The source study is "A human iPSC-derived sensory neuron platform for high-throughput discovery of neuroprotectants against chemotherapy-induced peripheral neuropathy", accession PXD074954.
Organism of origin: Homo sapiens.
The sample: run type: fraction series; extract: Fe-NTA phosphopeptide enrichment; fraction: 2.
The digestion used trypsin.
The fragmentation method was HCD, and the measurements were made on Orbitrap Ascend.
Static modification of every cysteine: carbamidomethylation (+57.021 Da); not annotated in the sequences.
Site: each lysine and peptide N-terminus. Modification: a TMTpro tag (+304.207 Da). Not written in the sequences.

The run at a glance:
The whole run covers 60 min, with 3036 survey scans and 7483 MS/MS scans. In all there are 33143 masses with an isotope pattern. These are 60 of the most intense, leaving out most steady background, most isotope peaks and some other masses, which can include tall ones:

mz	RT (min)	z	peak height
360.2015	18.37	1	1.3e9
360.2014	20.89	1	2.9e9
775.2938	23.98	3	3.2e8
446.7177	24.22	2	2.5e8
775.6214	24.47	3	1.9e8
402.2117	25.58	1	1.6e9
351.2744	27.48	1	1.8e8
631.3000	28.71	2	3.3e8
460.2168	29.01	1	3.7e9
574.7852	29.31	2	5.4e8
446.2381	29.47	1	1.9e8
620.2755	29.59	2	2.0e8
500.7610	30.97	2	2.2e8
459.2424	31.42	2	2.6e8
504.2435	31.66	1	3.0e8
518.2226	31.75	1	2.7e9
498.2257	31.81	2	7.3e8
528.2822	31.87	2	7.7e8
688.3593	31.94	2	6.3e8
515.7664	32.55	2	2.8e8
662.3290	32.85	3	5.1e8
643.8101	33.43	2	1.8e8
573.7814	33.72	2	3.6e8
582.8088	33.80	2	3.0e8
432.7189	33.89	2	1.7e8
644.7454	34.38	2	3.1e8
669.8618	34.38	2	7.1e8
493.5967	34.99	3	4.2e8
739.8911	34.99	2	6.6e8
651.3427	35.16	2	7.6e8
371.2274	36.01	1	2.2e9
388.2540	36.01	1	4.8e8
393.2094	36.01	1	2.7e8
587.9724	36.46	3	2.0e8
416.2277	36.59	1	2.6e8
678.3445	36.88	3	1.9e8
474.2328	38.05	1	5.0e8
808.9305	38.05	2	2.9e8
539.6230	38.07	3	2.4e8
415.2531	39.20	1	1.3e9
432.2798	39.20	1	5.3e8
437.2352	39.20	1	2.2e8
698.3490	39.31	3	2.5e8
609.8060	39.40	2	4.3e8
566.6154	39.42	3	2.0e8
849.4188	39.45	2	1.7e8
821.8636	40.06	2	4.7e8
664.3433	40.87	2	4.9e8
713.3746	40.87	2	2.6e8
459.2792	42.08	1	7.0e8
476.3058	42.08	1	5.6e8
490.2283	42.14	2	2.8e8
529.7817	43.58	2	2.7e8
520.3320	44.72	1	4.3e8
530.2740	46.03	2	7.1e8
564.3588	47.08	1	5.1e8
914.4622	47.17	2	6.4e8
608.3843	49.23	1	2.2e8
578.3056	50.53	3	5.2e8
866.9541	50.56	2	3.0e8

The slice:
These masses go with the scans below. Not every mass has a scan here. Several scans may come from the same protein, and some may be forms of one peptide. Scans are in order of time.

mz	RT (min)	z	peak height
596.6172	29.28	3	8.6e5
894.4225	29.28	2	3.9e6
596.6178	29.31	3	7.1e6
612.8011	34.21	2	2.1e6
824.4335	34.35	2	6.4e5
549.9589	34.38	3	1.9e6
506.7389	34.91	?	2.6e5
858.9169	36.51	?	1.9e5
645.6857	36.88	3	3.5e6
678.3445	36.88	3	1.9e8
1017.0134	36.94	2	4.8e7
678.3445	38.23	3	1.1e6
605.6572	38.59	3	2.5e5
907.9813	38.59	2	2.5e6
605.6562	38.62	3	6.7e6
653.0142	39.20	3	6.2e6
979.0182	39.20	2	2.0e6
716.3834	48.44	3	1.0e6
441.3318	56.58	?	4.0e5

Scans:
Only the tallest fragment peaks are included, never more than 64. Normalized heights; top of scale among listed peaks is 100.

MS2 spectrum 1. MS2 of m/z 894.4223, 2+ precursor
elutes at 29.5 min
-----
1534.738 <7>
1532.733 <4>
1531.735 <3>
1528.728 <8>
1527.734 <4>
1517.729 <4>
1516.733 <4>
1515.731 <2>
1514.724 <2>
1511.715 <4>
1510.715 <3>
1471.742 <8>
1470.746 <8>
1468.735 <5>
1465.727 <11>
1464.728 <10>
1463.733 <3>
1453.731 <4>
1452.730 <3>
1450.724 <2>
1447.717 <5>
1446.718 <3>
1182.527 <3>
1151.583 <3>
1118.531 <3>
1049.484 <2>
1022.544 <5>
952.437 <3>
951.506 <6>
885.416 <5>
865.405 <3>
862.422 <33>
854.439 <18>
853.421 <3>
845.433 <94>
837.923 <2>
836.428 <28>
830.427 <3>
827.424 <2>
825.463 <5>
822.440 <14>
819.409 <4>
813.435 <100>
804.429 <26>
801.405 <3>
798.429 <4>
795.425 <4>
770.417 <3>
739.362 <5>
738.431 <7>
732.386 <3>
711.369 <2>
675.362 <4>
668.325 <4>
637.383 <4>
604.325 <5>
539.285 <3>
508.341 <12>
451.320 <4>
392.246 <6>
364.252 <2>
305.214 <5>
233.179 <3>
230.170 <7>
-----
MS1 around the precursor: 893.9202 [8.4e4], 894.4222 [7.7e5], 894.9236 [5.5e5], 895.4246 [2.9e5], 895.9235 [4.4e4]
Fragment annotation: intact tag = 305.214 | a1 = 364.252 | b1 = 392.246 | y1 = 451.320 | y2 = 508.341 | b2 = 539.285 | b3-CH4SO = 604.325 | y3 = 637.383 | b3 = 668.325 | b4-CH4SO = 675.362 | a4 = 711.369 | b5-CH4SO = 732.386 | y4 = 738.431 | b4 = 739.362 | y5 = 825.463 | p-H3PO4 2+ = 845.433 | p-CH4SO 2+ = 862.422 | b6-H3PO4 = 865.405 | p-H2O 2+ = 885.416 | y7-H3PO4 = 951.506 | b7-H3PO4 = 952.437 | y8-H3PO4 = 1022.544 | y7 = 1049.484 | y9-H3PO4 = 1151.583 | b9-H3PO4 = 1182.527
Peptide candidates:
* SM(+15.99)EAGS(+79.97)STEGK | confident
From: Solute carrier family 23 member 2 (SLC23A2, Q9UGH3)

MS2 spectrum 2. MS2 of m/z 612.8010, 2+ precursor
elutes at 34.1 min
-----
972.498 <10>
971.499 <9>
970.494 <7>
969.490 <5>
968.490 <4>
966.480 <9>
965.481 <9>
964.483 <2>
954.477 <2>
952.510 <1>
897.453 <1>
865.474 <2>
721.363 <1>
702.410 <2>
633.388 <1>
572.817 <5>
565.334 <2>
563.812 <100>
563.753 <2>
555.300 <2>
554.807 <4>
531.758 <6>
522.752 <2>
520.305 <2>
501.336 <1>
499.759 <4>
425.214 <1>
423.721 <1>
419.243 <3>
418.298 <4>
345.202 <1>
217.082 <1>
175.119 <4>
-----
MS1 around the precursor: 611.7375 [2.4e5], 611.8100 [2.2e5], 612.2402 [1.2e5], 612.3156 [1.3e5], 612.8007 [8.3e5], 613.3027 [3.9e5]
Fragment annotation: nothing assigned
Peptide candidates: none found

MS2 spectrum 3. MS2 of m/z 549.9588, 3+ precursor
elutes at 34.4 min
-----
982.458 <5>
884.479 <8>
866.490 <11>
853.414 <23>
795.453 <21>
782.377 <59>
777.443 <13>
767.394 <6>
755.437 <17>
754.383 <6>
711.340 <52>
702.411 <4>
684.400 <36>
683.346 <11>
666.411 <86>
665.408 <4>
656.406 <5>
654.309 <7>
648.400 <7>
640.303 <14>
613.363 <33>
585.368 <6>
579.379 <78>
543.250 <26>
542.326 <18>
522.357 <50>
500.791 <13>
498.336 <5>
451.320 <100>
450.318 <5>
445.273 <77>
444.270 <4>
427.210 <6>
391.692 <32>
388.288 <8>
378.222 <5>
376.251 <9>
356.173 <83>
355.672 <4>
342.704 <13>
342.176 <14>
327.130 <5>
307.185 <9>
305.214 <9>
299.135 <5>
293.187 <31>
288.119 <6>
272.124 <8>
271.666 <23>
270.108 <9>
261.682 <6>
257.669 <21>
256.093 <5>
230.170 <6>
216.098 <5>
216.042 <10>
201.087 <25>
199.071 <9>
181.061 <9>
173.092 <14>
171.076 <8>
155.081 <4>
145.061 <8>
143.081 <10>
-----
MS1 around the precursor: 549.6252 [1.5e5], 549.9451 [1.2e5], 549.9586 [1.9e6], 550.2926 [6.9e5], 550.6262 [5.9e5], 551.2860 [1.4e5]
Fragment annotation: int AA = 143.081 | int SG = 145.061 | int AE-CO = 173.092 | int AE = 201.087 | int SGA = 216.098 | y2 2+ = 261.682 | int AES-H2O = 270.108 | int AAE = 272.124 | int AES = 288.119 | intact tag = 305.214 | b1 = 376.251 | b2-H3PO4 = 445.273 | y1 = 451.320 | y2 = 522.357 | b3-H3PO4 = 542.326 | b2 = 543.250 | y3 = 579.379 | b4-H3PO4 = 613.363 | b3 = 640.303 | y4-H2O = 648.400 | y4 = 666.411 | a4 = 683.346 | b5-H3PO4 = 684.400 | b4 = 711.340 | a5 = 754.383 | b6-H3PO4 = 755.437 | y5-H2O = 777.443 | b5 = 782.377 | y5 = 795.453 | b6 = 853.414 | y6 = 866.490 | b7-H3PO4 = 884.479 | b7 = 982.458
Peptide candidates:
* AS(+79.97)PAAAESGAK | confident
From: Myristoylated alanine-rich C-kinase substrate (MARCKS, P29966)

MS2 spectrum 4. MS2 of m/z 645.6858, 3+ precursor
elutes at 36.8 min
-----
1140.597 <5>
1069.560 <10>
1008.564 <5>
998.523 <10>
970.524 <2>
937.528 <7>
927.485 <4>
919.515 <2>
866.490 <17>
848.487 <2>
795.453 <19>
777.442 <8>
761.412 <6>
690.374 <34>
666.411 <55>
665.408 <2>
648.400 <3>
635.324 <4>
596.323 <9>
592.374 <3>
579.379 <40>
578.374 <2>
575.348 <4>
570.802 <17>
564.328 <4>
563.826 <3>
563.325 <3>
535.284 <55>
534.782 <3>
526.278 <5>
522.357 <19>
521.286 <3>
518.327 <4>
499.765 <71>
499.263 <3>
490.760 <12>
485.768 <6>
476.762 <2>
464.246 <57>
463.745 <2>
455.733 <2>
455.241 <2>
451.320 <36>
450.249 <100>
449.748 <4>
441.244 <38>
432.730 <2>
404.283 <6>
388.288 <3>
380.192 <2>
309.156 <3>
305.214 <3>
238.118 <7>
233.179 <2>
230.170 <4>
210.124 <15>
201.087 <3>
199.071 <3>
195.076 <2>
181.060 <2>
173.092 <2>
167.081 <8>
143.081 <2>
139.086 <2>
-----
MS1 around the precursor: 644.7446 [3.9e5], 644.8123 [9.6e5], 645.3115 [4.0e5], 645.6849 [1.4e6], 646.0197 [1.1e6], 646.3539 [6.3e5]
Relative to scan 3, this peptide measures about 287.18 Da heavier. Shared peaks include that scan's y1, y2, y3, y4, y5 and y6. Shifted by that mass: that scan's b3 to 927.485 (b7 here), b4 to 998.523 (b8 here), b5 to 1069.560 (b9 here), b6 to 1140.597 (b10 here).
Fragment annotation: int AS(-18.01)P = 238.118 | intact tag = 305.214 | int AS(-18.01)PA = 309.156 | b1 = 404.283 | y1 = 451.320 | b2 = 518.327 | y2 = 522.357 | b3 = 575.348 | y3 = 579.379 | y4-H2O = 648.400 | y4 = 666.411 | b4 = 690.374 | b5 = 761.412 | y5-H2O = 777.442 | y5 = 795.453 | y6-H2O = 848.487 | y6 = 866.490 | y7-H2O = 919.515 | b7 = 927.485 | y7 = 937.528 | a8 = 970.524 | b8 = 998.523 | y8 = 1008.564 | b9 = 1069.560 | b10 = 1140.597
Peptide candidates:
* VNGDAS(-18.01)PAAAESGAK | fairly confident
From: Myristoylated alanine-rich C-kinase substrate (MARCKS, P29966)

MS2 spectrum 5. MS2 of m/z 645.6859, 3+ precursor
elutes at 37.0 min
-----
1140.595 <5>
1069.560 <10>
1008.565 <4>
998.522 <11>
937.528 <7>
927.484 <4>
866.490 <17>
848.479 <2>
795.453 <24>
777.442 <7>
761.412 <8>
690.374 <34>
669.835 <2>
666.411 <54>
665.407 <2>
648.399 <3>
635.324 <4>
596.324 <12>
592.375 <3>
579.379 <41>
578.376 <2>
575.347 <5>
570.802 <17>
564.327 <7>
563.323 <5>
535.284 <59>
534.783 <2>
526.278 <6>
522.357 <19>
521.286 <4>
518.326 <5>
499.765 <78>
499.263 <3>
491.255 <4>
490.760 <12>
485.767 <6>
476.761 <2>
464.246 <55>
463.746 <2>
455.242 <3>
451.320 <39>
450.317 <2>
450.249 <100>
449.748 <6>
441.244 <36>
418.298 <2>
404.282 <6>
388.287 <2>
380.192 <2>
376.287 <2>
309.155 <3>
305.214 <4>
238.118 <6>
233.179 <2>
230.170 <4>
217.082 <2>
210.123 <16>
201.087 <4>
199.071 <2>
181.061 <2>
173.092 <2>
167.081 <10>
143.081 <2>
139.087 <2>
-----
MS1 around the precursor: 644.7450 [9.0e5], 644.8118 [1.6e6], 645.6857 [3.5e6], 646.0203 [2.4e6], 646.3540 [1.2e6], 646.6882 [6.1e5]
The same precursor as scan 4 and at about the same time. Shared peaks include scan 4's y1, y2, y3, y4, y5, y6, y7 and y8.
Fragment annotation: int AS(-18.01)P = 238.118 | intact tag = 305.214 | int AS(-18.01)PA = 309.155 | a1 = 376.287 | b1 = 404.282 | y1 = 451.320 | b2 = 518.326 | y2 = 522.357 | b3 = 575.347 | y3 = 579.379 | y4-H2O = 648.399 | y4 = 666.411 | b4 = 690.374 | b5 = 761.412 | y5-H2O = 777.442 | y5 = 795.453 | y6-H2O = 848.479 | y6 = 866.490 | b7 = 927.484 | y7 = 937.528 | b8 = 998.522 | y8 = 1008.565 | b9 = 1069.560 | b10 = 1140.595
Peptide candidates:
* VNGDAS(-18.01)PAAAESGAK | fairly confident
From: Myristoylated alanine-rich C-kinase substrate (MARCKS, P29966)

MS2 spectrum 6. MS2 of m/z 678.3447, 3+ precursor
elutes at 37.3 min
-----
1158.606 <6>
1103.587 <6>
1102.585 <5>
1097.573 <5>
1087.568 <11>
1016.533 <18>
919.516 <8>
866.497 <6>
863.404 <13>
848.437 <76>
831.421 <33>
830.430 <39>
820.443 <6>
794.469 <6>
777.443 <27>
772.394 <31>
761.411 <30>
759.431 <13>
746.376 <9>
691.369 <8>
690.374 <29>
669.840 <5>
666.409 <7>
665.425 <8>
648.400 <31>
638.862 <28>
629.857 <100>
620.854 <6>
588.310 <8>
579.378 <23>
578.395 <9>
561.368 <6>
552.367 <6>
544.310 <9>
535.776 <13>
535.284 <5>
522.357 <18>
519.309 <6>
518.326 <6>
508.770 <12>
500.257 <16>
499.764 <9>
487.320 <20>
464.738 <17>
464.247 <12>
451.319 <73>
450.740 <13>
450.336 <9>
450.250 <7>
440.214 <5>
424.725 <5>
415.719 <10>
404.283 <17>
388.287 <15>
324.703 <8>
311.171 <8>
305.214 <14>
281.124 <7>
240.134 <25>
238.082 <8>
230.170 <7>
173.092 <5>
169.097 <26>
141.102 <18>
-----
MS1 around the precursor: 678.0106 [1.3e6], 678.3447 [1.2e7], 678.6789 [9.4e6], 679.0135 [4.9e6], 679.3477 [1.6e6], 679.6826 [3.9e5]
Compared with scan 3, the neutral mass is about 385.16 Da heavier. The peaks in common include scan 3's y1, y2 and y3. Shifted by that mass: scan 3's b1 to 761.411 (b5 here).
Fragment annotation: int PA-CO = 141.102 | int PA = 169.097 | int PAA = 240.134 | intact tag = 305.214 | int PAAA = 311.171 | y4-H3PO4 2+ = 324.703 | b1 = 404.283 | int PAAAE = 440.214 | y1 = 451.319 | b2 = 518.326 | y2 = 522.357 | y9-H3PO4 2+ = 544.310 | y3-H2O = 561.368 | y3 = 579.378 | y4-H3PO4 = 648.400 | b4 = 690.374 | y4 = 746.376 | b5 = 761.411 | y5-H3PO4 = 777.443 | a6 = 820.443 | b6-H2O = 830.430 | b6-NH3 = 831.421 | b6 = 848.437 | y7-H3PO4 = 919.516 | b8 = 1016.533 | b9 = 1087.568 | b10 = 1158.606
Peptide candidates:
* VNGDASPAAAES(+79.97)GAK | confident
From: Myristoylated alanine-rich C-kinase substrate (MARCKS, P29966)

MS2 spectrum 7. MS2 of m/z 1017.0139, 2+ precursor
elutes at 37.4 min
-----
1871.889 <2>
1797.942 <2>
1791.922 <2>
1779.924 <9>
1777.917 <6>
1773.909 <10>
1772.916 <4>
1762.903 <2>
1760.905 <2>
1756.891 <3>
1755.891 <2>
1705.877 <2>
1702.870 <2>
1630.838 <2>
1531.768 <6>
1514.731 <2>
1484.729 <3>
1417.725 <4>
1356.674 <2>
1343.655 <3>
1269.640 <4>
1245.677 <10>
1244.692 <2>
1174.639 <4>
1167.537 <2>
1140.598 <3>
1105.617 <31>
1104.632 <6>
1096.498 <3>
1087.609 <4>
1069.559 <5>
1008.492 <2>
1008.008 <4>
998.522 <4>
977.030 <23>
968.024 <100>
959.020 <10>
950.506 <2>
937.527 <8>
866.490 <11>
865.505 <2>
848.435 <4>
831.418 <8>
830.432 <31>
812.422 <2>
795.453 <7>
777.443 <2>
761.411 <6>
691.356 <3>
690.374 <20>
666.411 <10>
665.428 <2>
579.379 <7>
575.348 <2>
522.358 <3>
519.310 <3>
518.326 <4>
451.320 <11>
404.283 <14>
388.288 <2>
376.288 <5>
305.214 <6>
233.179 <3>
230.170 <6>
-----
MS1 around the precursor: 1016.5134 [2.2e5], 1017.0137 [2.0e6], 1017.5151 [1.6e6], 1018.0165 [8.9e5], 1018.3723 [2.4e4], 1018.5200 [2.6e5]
Same neutral mass as scan 6, in a different charge state and at about the same time. A modification may sit on another residue here, which would move the fragments between the two sites. Recurring here: that scan's b1, b2, b4, b5, y1, y2 and y3.
Fragment annotation: intact tag = 305.214 | a1 = 376.288 | b1 = 404.283 | y1 = 451.320 | b2 = 518.326 | y2 = 522.358 | b3 = 575.348 | y3 = 579.379 | y4 = 666.411 | b4 = 690.374 | b5 = 761.411 | y5-H2O = 777.443 | y5 = 795.453 | b6-H3PO4 = 830.432 | y6 = 866.490 | y7 = 937.527 | p-H3PO4 2+ = 968.024 | b8-H3PO4 = 998.522 | p-H2O 2+ = 1008.008 | p-NH3 2+ = 1008.492 | b9-H3PO4 = 1069.559 | y9-H2O = 1087.609 | b8 = 1096.498 | y9 = 1105.617 | b10-H3PO4 = 1140.598 | b9 = 1167.537 | y10-H3PO4 = 1174.639 | y11-H3PO4 = 1245.677 | b11-H3PO4 = 1269.640 | y11 = 1343.655 | b12-H3PO4 = 1356.674 | y13-H3PO4 = 1417.725 | b14-H3PO4 = 1484.729 | y14-H3PO4 = 1531.768
Peptide candidates:
* VNGDAS(+79.97)PAAAESGAK | confident
From: Myristoylated alanine-rich C-kinase substrate (MARCKS, P29966)

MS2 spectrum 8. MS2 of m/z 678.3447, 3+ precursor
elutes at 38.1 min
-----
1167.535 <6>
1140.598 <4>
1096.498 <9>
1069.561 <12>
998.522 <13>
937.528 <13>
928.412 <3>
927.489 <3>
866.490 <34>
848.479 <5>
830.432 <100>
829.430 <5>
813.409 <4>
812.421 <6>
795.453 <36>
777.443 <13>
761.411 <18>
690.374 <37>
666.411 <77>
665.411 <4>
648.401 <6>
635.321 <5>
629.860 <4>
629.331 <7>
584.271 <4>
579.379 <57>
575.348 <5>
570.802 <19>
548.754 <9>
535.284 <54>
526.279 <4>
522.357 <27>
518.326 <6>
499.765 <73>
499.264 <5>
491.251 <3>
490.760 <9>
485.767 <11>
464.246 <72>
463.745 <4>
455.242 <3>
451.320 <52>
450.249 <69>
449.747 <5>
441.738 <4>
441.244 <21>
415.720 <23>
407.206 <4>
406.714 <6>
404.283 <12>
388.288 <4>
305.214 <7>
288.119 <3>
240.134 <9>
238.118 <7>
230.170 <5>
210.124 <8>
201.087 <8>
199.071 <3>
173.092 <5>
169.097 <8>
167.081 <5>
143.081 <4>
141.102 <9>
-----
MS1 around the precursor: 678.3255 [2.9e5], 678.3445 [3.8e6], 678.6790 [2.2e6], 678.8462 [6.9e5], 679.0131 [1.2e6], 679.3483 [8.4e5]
Same precursor as scan 6. A modification may sit on another residue here, which would move the fragments between the two sites. The peaks in common include scan 6's b1, b2, b4, b5, y1, y2 and y3.
Fragment annotation: int PA-CO = 141.102 | int AA = 143.081 | int PA = 169.097 | int AE-CO = 173.092 | int AE = 201.087 | int PAA = 240.134 | int AES = 288.119 | intact tag = 305.214 | b1 = 404.283 | y1 = 451.320 | b2 = 518.326 | y2 = 522.357 | b3 = 575.348 | y3 = 579.379 | y4-H2O = 648.401 | y4 = 666.411 | b4 = 690.374 | b5 = 761.411 | y5-H2O = 777.443 | y5 = 795.453 | b6-H3PO4 = 830.432 | y6-H2O = 848.479 | y6 = 866.490 | b7-H3PO4 = 927.489 | b6 = 928.412 | y7 = 937.528 | b8-H3PO4 = 998.522 | b9-H3PO4 = 1069.561 | b8 = 1096.498 | b10-H3PO4 = 1140.598 | b9 = 1167.535
Peptide candidates:
* VNGDAS(+79.97)PAAAESGAK | confident
From: Myristoylated alanine-rich C-kinase substrate (MARCKS, P29966)

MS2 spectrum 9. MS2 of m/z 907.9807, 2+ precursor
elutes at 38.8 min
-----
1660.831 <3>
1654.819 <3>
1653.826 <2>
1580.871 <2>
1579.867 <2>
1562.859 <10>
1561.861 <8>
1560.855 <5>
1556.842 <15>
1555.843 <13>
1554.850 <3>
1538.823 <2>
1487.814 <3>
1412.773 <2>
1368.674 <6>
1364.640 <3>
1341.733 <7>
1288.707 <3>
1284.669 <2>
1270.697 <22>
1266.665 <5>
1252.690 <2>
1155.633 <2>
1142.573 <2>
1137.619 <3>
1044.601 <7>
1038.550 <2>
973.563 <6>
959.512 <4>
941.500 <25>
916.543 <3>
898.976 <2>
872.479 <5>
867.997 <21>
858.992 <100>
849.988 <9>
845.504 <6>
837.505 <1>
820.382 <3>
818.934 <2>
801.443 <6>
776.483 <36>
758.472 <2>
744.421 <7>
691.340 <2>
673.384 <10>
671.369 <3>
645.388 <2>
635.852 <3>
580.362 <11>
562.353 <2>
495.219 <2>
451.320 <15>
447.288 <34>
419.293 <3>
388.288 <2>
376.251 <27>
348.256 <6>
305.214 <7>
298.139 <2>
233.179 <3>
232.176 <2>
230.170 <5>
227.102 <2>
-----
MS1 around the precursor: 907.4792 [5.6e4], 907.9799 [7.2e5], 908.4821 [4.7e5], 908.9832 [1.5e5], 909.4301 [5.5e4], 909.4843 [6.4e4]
Fragment annotation: int PE = 227.102 | int APE = 298.139 | intact tag = 305.214 | a1 = 348.256 | b1 = 376.251 | a2 = 419.293 | b2 = 447.288 | y1 = 451.320 | y2-H2O = 562.353 | y2 = 580.362 | y10-H3PO4 2+ = 635.852 | a4 = 645.388 | y11-H3PO4 2+ = 671.369 | b4 = 673.384 | b5 = 744.421 | y4-H2O = 758.472 | y4 = 776.483 | b6 = 801.443 | y5-H3PO4 = 845.504 | p-H3PO4 2+ = 858.992 | b7 = 872.479 | p-H2O 2+ = 898.976 | y6-H3PO4 = 916.543 | b8-H3PO4 = 941.500 | y7-H3PO4 = 973.563 | b9-H3PO4 = 1038.550 | y8-H3PO4 = 1044.601 | b10-H3PO4 = 1137.619 | y8 = 1142.573 | b11-H3PO4 = 1266.665 | y10-H3PO4 = 1270.697 | y11-H3PO4 = 1341.733 | b11 = 1364.640 | y10 = 1368.674
Peptide candidates:
* AAPEAGAS(+79.97)PVEK | confident
From: Myristoylated alanine-rich C-kinase substrate (MARCKS, P29966)

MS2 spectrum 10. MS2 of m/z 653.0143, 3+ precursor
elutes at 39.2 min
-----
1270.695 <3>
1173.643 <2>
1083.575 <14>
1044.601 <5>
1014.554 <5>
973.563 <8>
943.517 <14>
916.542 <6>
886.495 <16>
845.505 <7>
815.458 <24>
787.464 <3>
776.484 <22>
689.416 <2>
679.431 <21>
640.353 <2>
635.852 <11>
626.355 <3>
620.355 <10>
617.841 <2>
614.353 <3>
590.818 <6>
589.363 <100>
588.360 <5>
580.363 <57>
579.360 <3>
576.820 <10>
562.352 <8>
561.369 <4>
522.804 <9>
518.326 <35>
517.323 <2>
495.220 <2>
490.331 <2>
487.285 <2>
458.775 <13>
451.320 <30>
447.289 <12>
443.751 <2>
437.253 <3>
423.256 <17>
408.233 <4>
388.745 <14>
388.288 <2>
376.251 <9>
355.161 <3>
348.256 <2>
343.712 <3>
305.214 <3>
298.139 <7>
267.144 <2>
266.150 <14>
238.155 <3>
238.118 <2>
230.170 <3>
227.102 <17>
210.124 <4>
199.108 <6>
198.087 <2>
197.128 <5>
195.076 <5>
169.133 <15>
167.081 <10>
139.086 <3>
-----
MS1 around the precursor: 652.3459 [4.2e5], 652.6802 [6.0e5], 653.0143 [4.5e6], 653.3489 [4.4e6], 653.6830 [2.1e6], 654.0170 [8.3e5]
Compared with scan 9, this peptide measures about 142.07 Da heavier. Recurring here: that scan's b1, b2, y1, y2 and y4. Moved by the same mass: that scan's b4 to 815.458 (b6 here), b5 to 886.495 (b7 here), b6 to 943.517 (b8 here), b7 to 1014.554 (b9 here).
Fragment annotation: int PV-CO = 169.133 | int PV = 197.128 | int PE-CO = 199.108 | int PE = 227.102 | int APE = 298.139 | intact tag = 305.214 | a1 = 348.256 | int PEAG = 355.161 | b1 = 376.251 | y4 2+ = 388.745 | y5-H3PO4 2+ = 423.256 | b2 = 447.289 | y1 = 451.320 | y6-H3PO4 2+ = 458.775 | y7-H3PO4 2+ = 487.285 | a3 = 490.331 | b3 = 518.326 | y8-H3PO4 2+ = 522.804 | a4 = 561.369 | y2-H2O = 562.352 | y2 = 580.363 | b4 = 589.363 | p-H3PO4 3+ = 620.355 | y10-H3PO4 2+ = 635.852 | y3 = 679.431 | y4 = 776.484 | a6 = 787.464 | b6 = 815.458 | y5-H3PO4 = 845.505 | b7 = 886.495 | y6-H3PO4 = 916.542 | b8 = 943.517 | y7-H3PO4 = 973.563 | b9 = 1014.554 | y8-H3PO4 = 1044.601 | b10-H3PO4 = 1083.575 | y9-H3PO4 = 1173.643 | y10-H3PO4 = 1270.695
Peptide candidates:
* AAAAPEAGAS(+79.97)PVEK | confident
From: Myristoylated alanine-rich C-kinase substrate (MARCKS, P29966)

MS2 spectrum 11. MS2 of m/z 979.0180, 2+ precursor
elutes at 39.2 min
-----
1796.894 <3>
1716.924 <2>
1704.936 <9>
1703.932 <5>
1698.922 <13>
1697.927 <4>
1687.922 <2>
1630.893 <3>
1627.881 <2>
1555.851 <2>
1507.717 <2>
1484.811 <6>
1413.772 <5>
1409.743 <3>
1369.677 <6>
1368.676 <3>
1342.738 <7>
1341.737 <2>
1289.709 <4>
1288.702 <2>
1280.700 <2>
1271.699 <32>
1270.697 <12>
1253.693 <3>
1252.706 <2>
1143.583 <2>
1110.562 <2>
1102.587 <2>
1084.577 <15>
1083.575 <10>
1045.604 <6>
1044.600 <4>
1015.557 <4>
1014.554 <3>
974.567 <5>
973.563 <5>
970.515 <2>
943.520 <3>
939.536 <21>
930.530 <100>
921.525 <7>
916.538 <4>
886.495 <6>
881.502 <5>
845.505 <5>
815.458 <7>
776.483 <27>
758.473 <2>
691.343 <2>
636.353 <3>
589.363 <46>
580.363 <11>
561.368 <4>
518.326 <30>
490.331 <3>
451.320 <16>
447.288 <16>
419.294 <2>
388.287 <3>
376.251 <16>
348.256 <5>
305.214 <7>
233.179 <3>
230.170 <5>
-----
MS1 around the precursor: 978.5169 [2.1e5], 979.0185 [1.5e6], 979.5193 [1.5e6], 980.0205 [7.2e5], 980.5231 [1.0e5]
The same neutral mass as scan 10, at another charge and at about the same time. Shared peaks include that scan's b4, b6, b7, b8, b9, y1, y2 and y4.
Fragment annotation: intact tag = 305.214 | a1 = 348.256 | b1 = 376.251 | a2 = 419.294 | b2 = 447.288 | y1 = 451.320 | a3 = 490.331 | b3 = 518.326 | a4 = 561.368 | y2 = 580.363 | b4 = 589.363 | y4-H2O = 758.473 | y4 = 776.483 | b6 = 815.458 | y5-H3PO4 = 845.505 | b7 = 886.495 | y6-H3PO4 = 916.538 | b8 = 943.520 | y7-H3PO4 = 973.563 | y7-H3PO4 isotope = 974.567 | b9 = 1014.554 | b9 isotope = 1015.557 | y8-H3PO4 = 1044.600 | b10-H3PO4 = 1083.575 | y10-H3PO4 = 1270.697 | y11-H3PO4 = 1341.737 | y10 = 1368.676
Peptide candidates:
* AAAAPEAGAS(+79.97)PVEK | confident
From: Myristoylated alanine-rich C-kinase substrate (MARCKS, P29966)

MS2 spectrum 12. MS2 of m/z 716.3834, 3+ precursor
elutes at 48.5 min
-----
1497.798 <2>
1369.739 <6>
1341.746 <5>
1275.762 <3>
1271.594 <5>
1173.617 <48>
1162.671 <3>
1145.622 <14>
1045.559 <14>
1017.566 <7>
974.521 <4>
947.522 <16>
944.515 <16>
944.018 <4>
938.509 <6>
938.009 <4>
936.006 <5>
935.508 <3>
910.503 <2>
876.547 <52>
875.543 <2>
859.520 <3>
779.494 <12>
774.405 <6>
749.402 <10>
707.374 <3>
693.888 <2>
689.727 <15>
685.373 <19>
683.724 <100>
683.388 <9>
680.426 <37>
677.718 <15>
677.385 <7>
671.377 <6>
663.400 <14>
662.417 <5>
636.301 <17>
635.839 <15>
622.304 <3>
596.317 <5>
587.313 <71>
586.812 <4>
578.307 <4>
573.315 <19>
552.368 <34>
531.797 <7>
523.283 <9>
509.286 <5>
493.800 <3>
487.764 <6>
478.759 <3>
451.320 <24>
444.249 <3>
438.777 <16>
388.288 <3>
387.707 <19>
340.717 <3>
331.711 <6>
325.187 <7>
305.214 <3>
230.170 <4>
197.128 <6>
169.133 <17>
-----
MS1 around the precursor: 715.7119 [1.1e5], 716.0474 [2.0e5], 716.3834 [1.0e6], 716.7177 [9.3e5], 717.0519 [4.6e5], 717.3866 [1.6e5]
Fragment annotation: int PV-CO = 169.133 | int PV = 197.128 | intact tag = 305.214 | int QPV = 325.187 | y3-H2O 2+ = 331.711 | y3 2+ = 340.717 | b4-H3PO4 2+ = 387.707 | y5 2+ = 438.777 | b5-H3PO4 2+ = 444.249 | y1 = 451.320 | b6-H3PO4 2+ = 487.764 | y6-H2O 2+ = 493.800 | b7-H3PO4 2+ = 523.283 | y2 = 552.368 | b8-H3PO4 2+ = 587.313 | b9-H3PO4 2+ = 635.839 | b8 2+ = 636.301 | y3-H2O = 662.417 | y3-NH3 = 663.400 | y3 = 680.426 | p-H3PO4 3+ = 683.724 | b10-H3PO4 2+ = 685.373 | b11-H3PO4 2+ = 749.402 | b4-H3PO4 = 774.405 | y4 = 779.494 | y5-NH3 = 859.520 | y5 = 876.547 | b6-H3PO4 = 974.521 | b7-H3PO4 = 1045.559 | y8 = 1162.671 | b8-H3PO4 = 1173.617 | b8 = 1271.594 | y9 = 1275.762 | b10-H3PO4 = 1369.739 | b11-H3PO4 = 1497.798
Peptide candidates:
* S(+79.97)REDLSAQPVQTK | confident
From: Tight junction protein 1 (TJP1, Q07157)

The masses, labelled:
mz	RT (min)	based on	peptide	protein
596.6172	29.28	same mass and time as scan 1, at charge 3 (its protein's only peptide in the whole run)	SM(+15.99)EAGS(+79.97)STEGK	SLC23A2 (rests on one peptide)
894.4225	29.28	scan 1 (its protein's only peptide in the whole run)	SM(+15.99)EAGS(+79.97)STEGK	SLC23A2 (rests on one peptide)
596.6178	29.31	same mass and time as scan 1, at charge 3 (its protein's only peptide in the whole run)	SM(+15.99)EAGS(+79.97)STEGK	SLC23A2 (rests on one peptide)
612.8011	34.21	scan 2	unlabelled	-
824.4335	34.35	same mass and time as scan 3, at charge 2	AS(+79.97)PAAAESGAK	MARCKS
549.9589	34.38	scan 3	AS(+79.97)PAAAESGAK	MARCKS
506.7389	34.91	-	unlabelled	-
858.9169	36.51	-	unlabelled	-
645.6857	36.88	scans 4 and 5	VNGDAS(-18.01)PAAAESGAK	MARCKS
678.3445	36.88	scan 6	VNGDASPAAAES(+79.97)GAK	MARCKS
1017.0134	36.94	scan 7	VNGDAS(+79.97)PAAAESGAK	MARCKS
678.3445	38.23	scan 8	VNGDAS(+79.97)PAAAESGAK	MARCKS
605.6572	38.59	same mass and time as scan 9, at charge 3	AAPEAGAS(+79.97)PVEK	MARCKS
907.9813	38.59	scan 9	AAPEAGAS(+79.97)PVEK	MARCKS
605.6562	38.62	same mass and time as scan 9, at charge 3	AAPEAGAS(+79.97)PVEK	MARCKS
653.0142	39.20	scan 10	AAAAPEAGAS(+79.97)PVEK	MARCKS
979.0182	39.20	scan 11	AAAAPEAGAS(+79.97)PVEK	MARCKS
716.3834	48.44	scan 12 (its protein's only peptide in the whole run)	S(+79.97)REDLSAQPVQTK	TJP1 (rests on one peptide)
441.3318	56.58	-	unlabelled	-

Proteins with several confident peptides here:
- Scans 3, 4, 5, 6, 7, 8, 9, 10 and 11: 4 peptides of Myristoylated alanine-rich C-kinase substrate (MARCKS, P29966). These scans cover residues 41-55 and 92-105 of its 332 residues.